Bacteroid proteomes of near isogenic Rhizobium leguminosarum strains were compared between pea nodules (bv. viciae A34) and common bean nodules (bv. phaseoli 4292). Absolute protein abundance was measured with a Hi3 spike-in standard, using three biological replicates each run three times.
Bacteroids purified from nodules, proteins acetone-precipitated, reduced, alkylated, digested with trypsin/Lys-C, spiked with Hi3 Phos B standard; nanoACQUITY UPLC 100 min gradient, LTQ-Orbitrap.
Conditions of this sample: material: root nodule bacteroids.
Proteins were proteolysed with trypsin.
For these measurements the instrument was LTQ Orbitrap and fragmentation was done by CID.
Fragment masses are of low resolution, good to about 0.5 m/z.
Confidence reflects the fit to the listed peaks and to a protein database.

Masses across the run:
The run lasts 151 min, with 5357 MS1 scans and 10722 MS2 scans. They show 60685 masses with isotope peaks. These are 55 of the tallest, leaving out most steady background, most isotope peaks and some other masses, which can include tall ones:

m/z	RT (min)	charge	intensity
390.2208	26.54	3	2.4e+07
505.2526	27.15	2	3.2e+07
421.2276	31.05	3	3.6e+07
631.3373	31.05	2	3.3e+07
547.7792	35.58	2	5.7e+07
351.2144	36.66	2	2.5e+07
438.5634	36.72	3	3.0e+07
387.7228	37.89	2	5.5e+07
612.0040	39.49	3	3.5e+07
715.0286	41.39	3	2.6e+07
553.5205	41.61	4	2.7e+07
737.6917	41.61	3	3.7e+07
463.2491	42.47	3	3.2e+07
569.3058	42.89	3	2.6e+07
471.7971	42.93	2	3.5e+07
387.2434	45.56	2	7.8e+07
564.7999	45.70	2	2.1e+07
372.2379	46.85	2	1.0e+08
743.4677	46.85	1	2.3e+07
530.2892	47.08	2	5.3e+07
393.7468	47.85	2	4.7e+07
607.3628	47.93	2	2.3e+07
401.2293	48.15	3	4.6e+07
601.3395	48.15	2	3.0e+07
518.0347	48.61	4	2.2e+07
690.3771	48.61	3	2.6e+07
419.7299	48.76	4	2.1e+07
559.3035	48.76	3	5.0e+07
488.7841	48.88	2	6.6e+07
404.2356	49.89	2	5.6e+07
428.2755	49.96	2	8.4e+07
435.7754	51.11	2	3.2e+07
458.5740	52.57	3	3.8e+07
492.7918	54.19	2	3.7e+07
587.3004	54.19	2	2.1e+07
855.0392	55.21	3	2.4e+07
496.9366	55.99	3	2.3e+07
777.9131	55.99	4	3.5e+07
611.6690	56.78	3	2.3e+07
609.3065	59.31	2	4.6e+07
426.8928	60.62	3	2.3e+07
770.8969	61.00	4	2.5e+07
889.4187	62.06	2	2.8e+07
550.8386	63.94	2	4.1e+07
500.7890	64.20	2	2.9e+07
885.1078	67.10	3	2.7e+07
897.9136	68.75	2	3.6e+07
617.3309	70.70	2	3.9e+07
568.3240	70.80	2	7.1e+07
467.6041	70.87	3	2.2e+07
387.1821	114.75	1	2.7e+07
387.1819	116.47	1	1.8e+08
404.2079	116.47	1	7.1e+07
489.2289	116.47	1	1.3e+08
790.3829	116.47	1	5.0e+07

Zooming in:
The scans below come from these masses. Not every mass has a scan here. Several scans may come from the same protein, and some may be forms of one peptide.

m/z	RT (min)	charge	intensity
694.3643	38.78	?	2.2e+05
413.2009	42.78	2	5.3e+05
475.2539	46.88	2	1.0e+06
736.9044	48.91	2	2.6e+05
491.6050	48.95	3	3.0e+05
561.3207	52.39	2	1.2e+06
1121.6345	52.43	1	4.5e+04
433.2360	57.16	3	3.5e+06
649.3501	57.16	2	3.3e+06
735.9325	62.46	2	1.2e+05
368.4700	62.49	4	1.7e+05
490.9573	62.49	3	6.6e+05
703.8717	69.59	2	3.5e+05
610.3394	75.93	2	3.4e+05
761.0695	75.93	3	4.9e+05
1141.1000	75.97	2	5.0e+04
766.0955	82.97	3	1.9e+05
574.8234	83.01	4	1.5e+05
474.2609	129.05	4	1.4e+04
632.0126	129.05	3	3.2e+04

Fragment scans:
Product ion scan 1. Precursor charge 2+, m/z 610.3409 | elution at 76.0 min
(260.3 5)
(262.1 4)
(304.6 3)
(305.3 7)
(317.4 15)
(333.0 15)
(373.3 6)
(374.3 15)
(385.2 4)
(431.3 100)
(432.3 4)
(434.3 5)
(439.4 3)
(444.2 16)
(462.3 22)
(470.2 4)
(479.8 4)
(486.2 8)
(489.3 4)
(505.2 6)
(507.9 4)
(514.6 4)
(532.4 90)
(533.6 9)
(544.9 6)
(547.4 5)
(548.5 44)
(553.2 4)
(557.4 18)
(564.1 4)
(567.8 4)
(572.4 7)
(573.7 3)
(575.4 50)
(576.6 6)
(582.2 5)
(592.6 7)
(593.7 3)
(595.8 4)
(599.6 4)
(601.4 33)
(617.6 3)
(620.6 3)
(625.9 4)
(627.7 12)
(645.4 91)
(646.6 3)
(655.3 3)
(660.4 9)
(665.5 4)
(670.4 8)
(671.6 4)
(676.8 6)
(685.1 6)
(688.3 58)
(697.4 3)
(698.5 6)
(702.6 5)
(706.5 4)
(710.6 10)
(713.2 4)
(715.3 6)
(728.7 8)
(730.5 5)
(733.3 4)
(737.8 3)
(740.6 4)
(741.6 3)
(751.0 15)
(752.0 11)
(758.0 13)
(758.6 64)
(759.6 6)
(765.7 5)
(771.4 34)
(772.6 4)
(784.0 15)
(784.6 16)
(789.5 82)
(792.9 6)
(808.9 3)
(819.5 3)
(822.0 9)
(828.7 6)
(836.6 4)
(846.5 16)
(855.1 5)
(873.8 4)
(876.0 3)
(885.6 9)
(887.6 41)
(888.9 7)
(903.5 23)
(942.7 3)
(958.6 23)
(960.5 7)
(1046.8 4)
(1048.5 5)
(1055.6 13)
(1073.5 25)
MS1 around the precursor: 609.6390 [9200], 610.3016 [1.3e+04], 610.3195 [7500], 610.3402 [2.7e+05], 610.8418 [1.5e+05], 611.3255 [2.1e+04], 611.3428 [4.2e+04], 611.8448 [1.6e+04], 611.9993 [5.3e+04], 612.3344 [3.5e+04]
ID: GGFAEILTGGGLK (confidence 0.99)
Protein: UMP kinase (pyrH, A0ACD5FA22)
Ions assigned: y2 at 260.3, b3 at 262.1, y3 at 317.4, y4 at 374.3, y5 at 431.3, y5 M+1 at 432.3, a5 at 434.3, b5-H2O or y9²⁺ at 444.2, b5 at 462.3, y6 at 532.4, b6-H2O at 557.4, b6 at 575.4, precursor-H2O²⁺ at 601.4, y7 at 645.4, y7 M+1 at 646.6, a7 at 660.4, b7-H2O at 670.4, b7 at 688.3, y8 at 758.6, y8 M+1 at 759.6, b8-H2O at 771.4, b8-H2O M+1 at 772.6, b8 at 789.5, b9 at 846.5, b10-H2O at 885.6, y9 at 887.6, b10 at 903.5, y10 at 958.6, b11 at 960.5, b12-H2O at 1055.6, b12 at 1073.5

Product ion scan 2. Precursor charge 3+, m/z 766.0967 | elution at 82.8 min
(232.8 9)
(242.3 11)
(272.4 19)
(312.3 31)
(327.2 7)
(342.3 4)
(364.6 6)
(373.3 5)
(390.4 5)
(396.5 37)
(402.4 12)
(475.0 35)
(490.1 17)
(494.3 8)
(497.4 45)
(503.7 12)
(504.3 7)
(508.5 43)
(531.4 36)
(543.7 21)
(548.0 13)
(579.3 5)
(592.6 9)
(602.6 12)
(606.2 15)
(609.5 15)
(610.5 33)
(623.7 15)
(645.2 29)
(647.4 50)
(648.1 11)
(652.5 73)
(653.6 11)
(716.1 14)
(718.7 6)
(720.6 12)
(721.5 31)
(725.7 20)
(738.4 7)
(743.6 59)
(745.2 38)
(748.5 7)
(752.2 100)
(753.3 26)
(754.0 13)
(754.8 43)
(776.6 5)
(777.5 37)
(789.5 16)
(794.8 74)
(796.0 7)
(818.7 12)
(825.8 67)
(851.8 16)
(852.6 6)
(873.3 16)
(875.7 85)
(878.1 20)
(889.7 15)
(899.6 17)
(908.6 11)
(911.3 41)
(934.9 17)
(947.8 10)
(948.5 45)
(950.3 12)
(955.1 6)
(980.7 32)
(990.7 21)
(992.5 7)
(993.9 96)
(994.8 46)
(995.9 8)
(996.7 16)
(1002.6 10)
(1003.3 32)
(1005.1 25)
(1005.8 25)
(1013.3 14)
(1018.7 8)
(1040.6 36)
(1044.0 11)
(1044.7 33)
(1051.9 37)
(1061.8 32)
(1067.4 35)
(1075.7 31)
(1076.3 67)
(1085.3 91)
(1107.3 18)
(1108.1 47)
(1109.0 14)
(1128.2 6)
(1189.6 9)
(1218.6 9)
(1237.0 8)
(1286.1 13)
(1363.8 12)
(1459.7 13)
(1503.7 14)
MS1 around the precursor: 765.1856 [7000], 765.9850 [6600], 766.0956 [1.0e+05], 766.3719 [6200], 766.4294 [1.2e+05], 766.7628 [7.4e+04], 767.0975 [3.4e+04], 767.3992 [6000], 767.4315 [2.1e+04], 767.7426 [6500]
ID: KFNSAVFPGLQGGPLMHIIAAK (confidence 0.99)
Protein: Serine hydroxymethyltransferase (glyA, A0A4R0BMV4)
Ions assigned: y3-NH3 at 272.4, y6²⁺ at 327.2, b3-NH3 at 373.3, b3 at 390.4, y4 at 402.4, b9²⁺ at 475.0, y5-H2O or y9²⁺ at 497.4, b10²⁺ or b5-NH3 at 531.4, b6 at 647.4, y6 or b13²⁺ at 652.5, b15-H2O²⁺ at 748.5, y15²⁺ at 752.2, b7-H2O at 776.6, b7 at 794.8, y16²⁺ at 825.8, b18²⁺ or b9 at 948.5, y9 at 993.9, y9 M+1 at 994.8, b10 at 1061.8, b21²⁺ at 1075.7, b11 at 1189.6

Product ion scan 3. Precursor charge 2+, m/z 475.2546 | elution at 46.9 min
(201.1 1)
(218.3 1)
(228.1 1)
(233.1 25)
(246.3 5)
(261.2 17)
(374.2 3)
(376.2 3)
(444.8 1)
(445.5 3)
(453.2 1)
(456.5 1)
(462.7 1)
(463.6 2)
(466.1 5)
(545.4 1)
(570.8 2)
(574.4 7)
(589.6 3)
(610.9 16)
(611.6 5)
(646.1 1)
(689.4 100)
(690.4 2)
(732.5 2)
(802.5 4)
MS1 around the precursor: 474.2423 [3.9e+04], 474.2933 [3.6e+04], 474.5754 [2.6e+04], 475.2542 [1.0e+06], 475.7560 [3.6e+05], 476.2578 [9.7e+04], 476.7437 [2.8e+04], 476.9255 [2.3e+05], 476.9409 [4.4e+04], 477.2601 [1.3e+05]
ID: FLDEAGVAK (confidence 0.99)
Protein: Small ribosomal subunit protein bS16 (rpsP, B5ZTH8)
Ions assigned: a2 at 233.1, b2 at 261.2, y4 at 374.2, b3 at 376.2, y5 at 445.5, y6 at 574.4, y7 at 689.4, y7 M+1 at 690.4, y8 at 802.5

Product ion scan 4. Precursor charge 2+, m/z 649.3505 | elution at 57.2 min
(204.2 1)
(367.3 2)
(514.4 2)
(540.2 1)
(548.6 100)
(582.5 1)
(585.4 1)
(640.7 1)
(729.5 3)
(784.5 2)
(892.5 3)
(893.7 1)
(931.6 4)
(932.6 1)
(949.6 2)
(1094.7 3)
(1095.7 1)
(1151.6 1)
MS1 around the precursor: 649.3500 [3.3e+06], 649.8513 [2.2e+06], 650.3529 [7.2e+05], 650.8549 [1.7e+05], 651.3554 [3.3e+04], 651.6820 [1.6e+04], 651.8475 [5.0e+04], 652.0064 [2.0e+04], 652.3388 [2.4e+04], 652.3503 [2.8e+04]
ID: SDLRQIAFYGK (confidence 0.99)
Protein: Nitrogenase iron protein (GGE66_006424, A0A7W9ZYY4)
Ions assigned: y2 at 204.2, y3 at 367.3, y4 at 514.4, y9²⁺ at 548.6, b7 at 784.5, b8 at 931.6, b8 M+1 at 932.6, b9 at 1094.7

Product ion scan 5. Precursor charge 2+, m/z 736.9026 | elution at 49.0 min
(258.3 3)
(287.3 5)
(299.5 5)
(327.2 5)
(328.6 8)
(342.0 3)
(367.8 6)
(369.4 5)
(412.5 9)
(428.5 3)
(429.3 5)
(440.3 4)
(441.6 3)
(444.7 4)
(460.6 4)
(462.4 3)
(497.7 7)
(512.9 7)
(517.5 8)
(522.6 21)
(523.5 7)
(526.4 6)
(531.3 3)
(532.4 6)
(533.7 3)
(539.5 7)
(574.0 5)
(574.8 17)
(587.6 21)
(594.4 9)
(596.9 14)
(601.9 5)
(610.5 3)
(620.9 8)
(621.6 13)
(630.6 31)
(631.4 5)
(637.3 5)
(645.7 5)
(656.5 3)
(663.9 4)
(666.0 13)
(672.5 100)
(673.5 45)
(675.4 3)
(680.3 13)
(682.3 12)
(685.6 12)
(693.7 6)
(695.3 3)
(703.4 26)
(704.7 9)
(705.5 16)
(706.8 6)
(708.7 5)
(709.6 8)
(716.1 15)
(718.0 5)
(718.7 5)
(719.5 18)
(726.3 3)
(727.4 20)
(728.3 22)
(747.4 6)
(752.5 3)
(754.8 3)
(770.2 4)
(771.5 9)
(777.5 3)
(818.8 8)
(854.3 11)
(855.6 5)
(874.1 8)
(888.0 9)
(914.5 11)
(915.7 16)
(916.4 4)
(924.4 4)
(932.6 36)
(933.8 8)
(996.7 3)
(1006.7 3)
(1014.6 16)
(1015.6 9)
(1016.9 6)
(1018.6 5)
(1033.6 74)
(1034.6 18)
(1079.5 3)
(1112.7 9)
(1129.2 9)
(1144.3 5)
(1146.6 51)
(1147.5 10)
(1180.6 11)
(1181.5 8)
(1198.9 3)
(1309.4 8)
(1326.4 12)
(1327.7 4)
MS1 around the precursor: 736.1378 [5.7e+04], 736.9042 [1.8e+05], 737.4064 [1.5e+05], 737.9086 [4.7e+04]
ID: GGVILTNDEDLAKK (confidence 0.99)
Protein: Serine hydroxymethyltransferase (glyA, A0A4R0BMV4)
Ions assigned: y2-NH3 at 258.3, b4 at 327.2, a5 at 412.5, b5 at 440.3, y9²⁺ at 517.5, y11-H2O²⁺ at 621.6, y11²⁺ at 630.6, y12²⁺ at 680.3, y6-H2O at 685.6, y6 at 703.4, precursor-H2O²⁺ at 728.3, b8-H2O at 752.5, y8-H2O at 914.5, y8 at 932.6, y8 M+1 at 933.8, b10 at 1014.6, b10 M+1 at 1015.6, y9 at 1033.6, y9 M+1 at 1034.6, y10 at 1146.6, y10 M+1 at 1147.5, b12-H2O at 1180.6

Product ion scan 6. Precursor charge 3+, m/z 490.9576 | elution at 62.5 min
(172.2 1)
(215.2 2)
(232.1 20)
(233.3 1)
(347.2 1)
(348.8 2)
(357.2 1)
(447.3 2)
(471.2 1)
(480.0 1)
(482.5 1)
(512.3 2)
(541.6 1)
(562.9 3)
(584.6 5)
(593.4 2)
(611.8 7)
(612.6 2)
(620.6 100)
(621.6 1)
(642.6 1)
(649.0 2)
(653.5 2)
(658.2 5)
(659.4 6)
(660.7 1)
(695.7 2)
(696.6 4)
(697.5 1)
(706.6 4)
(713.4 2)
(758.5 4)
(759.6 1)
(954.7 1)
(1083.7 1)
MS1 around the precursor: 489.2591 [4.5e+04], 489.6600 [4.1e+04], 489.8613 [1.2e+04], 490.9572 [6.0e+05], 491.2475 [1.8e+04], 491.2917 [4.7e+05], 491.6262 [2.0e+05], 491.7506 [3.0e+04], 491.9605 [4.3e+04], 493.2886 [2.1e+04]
ID: RELIFVPLRDGR (confidence 0.99)
Protein: Small ribosomal subunit protein uS5 (rpsE, B5ZYV2)
Ions assigned: y2-NH3 at 215.2, y2 at 232.1, b4 at 512.3, b9²⁺ at 562.9, y10-H2O²⁺ at 584.6, y10²⁺ at 593.4, b10²⁺ at 620.6, y11²⁺ at 658.2, b5 at 659.4, y6 at 713.4, b6 at 758.5, b6 M+1 at 759.6

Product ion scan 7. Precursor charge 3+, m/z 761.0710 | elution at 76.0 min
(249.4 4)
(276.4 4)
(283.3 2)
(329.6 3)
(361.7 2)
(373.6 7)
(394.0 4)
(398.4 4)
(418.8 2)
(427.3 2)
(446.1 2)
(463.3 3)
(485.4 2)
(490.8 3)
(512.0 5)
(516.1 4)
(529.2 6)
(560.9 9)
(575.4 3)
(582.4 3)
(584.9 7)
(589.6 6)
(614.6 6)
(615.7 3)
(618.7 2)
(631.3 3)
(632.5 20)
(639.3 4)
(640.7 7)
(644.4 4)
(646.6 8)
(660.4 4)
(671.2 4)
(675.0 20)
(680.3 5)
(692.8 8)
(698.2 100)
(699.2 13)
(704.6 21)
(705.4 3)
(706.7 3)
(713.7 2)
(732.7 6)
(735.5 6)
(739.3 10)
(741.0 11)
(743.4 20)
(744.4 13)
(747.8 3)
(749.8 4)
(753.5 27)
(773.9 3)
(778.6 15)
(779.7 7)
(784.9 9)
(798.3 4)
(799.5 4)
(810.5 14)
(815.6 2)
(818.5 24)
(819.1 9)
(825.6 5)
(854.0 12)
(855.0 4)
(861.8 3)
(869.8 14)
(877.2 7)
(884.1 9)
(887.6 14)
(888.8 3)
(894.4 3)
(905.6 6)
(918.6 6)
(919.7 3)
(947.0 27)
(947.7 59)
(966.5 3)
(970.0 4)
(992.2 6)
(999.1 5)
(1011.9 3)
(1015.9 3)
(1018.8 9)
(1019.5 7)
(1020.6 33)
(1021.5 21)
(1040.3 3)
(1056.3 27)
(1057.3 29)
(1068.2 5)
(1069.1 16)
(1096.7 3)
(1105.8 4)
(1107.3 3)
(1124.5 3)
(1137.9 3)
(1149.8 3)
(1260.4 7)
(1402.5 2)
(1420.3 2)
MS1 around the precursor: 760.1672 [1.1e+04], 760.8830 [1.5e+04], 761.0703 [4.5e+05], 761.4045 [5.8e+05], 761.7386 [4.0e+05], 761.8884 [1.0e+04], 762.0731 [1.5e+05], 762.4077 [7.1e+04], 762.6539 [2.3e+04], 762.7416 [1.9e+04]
ID: AVAFGEALQPEFKDYAAQVVK (confidence 0.99)
Protein: Serine hydroxymethyltransferase (glyA, A0A4R0BMV4)
Ions assigned: b6 at 575.4, y10²⁺ at 584.9, b7 at 646.6, y12²⁺ at 698.2, y19³⁺ at 704.6, b14-H2O²⁺ at 743.4, y7 at 778.6, y7 M+1 at 779.7, y14²⁺ at 818.5, y15²⁺ at 854.0, b16²⁺ at 869.8, b9 at 887.6, y16²⁺ at 918.6, y17²⁺ at 947.0, b19²⁺ at 1018.8, y18²⁺ at 1020.6, y19²⁺ at 1056.3, b20²⁺ at 1068.2, y20²⁺ at 1105.8

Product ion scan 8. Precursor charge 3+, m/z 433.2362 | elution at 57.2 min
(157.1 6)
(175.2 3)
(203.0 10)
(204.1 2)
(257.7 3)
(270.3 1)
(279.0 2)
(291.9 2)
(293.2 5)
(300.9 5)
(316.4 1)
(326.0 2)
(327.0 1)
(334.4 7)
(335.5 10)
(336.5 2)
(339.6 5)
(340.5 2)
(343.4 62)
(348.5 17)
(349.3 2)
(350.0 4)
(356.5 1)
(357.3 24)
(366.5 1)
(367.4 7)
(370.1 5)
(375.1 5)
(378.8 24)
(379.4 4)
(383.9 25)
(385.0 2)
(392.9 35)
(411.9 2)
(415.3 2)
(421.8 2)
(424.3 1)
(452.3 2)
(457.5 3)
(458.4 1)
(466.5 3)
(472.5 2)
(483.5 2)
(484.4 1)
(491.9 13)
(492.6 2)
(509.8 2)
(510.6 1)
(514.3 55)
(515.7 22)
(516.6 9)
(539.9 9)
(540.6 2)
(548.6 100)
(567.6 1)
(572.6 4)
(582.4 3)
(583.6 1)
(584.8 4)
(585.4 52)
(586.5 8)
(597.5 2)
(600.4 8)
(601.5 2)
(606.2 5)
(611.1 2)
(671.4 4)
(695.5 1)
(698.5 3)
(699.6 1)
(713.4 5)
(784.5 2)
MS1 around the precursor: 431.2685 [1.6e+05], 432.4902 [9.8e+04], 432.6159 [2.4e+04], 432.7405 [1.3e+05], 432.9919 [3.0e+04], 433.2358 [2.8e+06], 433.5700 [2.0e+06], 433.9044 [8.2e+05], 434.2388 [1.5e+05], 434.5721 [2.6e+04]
Same neutral mass as scan 4, at another charge and at about the same time. The peaks in common include that scan's b7, y3, y4 and y9²⁺.
ID: SDLRQIAFYGK (confidence 0.99)
Protein: Nitrogenase iron protein (GGE66_006424, A0A7W9ZYY4)
Ions assigned: a2 at 175.2, b2 at 203.0, y4²⁺ at 257.7, b5²⁺ at 300.9, b6-H2O²⁺ at 348.5, b6²⁺ at 357.3, y3 at 367.4, b7-H2O²⁺ at 383.9, b7²⁺ at 392.9, b8²⁺ at 466.5, b4 at 472.5, y8²⁺ at 491.9, y4 at 514.3, y9²⁺ at 548.6, y5 at 585.4, y5 M+1 at 586.5, b5 at 600.4, b5 M+1 at 601.5, y6 at 698.5, y6 M+1 at 699.6, b6 at 713.4, b7 at 784.5

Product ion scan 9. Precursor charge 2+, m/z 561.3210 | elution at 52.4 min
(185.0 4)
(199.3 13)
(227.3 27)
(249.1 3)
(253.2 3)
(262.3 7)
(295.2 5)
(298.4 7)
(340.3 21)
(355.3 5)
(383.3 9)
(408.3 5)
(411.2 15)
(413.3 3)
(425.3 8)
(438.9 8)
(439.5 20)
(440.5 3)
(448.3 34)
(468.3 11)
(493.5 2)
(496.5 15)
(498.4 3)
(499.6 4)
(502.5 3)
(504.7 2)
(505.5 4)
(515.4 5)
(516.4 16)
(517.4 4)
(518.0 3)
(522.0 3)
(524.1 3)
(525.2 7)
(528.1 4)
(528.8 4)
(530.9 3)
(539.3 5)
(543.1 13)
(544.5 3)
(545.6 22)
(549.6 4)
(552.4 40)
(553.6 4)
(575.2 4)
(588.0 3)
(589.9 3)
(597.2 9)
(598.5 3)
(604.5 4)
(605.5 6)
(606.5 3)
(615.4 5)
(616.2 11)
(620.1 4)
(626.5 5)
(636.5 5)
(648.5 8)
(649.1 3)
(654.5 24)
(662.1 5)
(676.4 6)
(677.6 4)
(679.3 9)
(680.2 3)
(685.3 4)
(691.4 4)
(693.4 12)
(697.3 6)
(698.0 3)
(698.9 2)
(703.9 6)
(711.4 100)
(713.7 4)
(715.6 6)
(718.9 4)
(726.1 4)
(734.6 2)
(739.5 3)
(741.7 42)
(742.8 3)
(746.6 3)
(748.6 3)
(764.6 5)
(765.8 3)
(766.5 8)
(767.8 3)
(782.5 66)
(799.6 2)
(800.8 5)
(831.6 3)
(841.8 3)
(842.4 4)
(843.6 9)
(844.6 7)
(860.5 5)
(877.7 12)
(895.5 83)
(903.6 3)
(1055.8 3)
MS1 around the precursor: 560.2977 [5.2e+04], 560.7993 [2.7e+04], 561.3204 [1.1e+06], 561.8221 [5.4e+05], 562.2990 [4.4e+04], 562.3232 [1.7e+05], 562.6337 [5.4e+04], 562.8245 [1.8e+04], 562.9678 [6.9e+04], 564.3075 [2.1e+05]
ID: LIIAGGTAYSR (confidence 0.99)
Protein: Serine hydroxymethyltransferase (glyA, A0A4R0BMV4)
Ions assigned: a2 at 199.3, b2 at 227.3, y2 at 262.3, b3 at 340.3, a4 at 383.3, y3-NH3 at 408.3, b4 at 411.2, y3 at 425.3, y9-H2O²⁺ at 439.5, y9²⁺ at 448.3, b5 at 468.3, precursor-H2O²⁺ at 552.4, y5 at 597.2, b7 at 626.5, y6 at 654.5, y7-H2O at 693.4, y7 at 711.4, y8 at 782.5, b9 at 860.5, y9 at 895.5

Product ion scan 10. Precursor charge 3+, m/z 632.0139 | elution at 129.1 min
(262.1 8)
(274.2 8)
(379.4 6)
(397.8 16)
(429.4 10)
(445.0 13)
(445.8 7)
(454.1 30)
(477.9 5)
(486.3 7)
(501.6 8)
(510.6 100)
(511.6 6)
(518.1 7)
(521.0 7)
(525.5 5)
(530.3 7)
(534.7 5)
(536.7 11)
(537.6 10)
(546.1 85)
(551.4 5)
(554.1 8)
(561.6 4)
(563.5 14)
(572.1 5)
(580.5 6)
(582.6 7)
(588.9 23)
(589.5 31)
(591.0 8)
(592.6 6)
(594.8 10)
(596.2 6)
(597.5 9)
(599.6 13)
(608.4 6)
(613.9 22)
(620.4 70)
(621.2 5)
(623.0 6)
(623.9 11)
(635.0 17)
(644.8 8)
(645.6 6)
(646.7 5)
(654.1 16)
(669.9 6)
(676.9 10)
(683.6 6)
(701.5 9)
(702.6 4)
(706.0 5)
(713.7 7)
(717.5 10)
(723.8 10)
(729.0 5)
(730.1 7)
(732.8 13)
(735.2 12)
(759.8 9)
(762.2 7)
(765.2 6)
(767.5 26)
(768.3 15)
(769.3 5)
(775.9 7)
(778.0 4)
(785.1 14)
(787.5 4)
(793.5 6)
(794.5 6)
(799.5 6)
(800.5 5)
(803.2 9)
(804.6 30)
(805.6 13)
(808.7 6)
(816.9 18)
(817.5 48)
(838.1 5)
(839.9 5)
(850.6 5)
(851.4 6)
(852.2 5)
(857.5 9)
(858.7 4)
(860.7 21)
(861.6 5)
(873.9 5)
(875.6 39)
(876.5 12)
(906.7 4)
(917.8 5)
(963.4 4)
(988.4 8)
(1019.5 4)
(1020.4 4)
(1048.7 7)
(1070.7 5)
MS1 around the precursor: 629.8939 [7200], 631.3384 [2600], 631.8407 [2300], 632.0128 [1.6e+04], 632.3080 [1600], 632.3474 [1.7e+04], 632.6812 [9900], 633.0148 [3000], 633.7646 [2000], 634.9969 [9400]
ID: QRHEIELIASENIVSR (confidence 0.99)
Protein: Serine hydroxymethyltransferase (glyA, A0A4R0BMV4)
Ions assigned: y2 at 262.1, y8-H2O²⁺ at 429.4, b8²⁺ at 510.6, b9²⁺ at 546.1, b10²⁺ or y15³⁺ at 589.5, b11²⁺ at 654.1, y6 at 717.5, b13²⁺ at 767.5, b6 at 793.5, y7 at 804.6, b14²⁺ at 816.9, b15²⁺ at 860.7, y8 at 875.6, y8 M+1 at 876.5, y9 at 988.4, b8 at 1019.5

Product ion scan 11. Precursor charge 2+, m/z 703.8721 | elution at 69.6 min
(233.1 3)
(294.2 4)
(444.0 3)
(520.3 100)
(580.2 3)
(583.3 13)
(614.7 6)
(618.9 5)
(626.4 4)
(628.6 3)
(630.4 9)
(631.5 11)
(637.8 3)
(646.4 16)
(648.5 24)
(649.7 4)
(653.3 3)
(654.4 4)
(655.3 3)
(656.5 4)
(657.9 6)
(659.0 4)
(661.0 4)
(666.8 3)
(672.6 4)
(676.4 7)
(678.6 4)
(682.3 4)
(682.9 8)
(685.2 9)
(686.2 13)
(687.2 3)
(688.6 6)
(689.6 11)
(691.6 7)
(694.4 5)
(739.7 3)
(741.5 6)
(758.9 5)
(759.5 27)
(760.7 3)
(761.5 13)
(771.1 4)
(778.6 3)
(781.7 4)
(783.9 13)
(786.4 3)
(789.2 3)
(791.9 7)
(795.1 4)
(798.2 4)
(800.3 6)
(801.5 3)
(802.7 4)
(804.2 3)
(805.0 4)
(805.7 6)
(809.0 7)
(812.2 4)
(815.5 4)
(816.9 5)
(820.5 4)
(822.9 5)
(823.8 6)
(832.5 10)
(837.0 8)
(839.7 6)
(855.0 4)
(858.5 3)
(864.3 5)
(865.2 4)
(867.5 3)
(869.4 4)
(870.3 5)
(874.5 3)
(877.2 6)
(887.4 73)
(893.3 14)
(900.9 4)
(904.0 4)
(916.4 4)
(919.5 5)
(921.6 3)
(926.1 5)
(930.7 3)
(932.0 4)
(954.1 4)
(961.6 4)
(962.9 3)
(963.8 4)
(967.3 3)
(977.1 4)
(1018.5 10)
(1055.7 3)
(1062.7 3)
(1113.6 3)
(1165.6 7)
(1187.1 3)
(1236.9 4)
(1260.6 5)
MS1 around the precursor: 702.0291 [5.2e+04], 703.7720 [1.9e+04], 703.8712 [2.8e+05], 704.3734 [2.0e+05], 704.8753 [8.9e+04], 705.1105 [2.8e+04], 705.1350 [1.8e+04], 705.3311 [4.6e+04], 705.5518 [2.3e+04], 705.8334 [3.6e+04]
Against scan 7, this peptide measures about 874.46 Da lighter. Recurring here: that scan's b7 and b9. Moved by the same mass, divided by the ion's charge: that scan's y18²⁺ to 583.3 (y10²⁺ here).
ID: AVAFGEALQPEFK (confidence 0.99)
Protein: Serine hydroxymethyltransferase (glyA, A0A4R0BMV4)
Ions assigned: y2 at 294.2, y4 at 520.3, y10²⁺ at 583.3, y5-H2O at 630.4, y5-NH3 at 631.5, b7 at 646.4, y5 at 648.5, b8-H2O at 741.5, b8 at 759.5, b8 M+1 at 760.7, y6 at 761.5, y7-NH3 at 815.5, y7 at 832.5, b9-H2O at 869.4, b9 at 887.4, y8 at 961.6, y9 at 1018.5, b11 at 1113.6

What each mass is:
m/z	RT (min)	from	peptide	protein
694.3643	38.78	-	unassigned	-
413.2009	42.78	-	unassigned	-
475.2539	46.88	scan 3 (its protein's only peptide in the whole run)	FLDEAGVAK	rpsP (rests on one peptide)
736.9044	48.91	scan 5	GGVILTNDEDLAKK	glyA
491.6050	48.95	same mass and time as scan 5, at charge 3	GGVILTNDEDLAKK	glyA
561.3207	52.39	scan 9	LIIAGGTAYSR	glyA
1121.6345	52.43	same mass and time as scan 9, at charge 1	LIIAGGTAYSR	glyA
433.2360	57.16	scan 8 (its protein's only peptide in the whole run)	SDLRQIAFYGK	Nitrogenase iron protein (A0A7W9ZYY4) (rests on one peptide)
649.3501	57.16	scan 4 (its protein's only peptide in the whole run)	SDLRQIAFYGK	Nitrogenase iron protein (A0A7W9ZYY4) (rests on one peptide)
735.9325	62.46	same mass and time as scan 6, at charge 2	RELIFVPLRDGR	rpsE
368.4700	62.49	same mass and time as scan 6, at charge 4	RELIFVPLRDGR	rpsE
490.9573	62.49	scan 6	RELIFVPLRDGR	rpsE
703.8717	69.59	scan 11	AVAFGEALQPEFK	glyA
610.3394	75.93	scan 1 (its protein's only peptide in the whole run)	GGFAEILTGGGLK	pyrH (rests on one peptide)
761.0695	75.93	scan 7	AVAFGEALQPEFKDYAAQVVK	glyA
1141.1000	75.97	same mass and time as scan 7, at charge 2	AVAFGEALQPEFKDYAAQVVK	glyA
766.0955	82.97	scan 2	KFNSAVFPGLQGGPLMHIIAAK	glyA
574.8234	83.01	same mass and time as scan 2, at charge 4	KFNSAVFPGLQGGPLMHIIAAK	glyA
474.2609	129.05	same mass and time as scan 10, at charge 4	QRHEIELIASENIVSR	glyA
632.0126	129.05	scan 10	QRHEIELIASENIVSR	glyA

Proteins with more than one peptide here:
- Scans 2, 5, 7, 9, 10 and 11: 6 peptides of Serine hydroxymethyltransferase (glyA, A0A4R0BMV4). These scans cover residues 32-47, 176-186 and 243-298 of its 432 residues.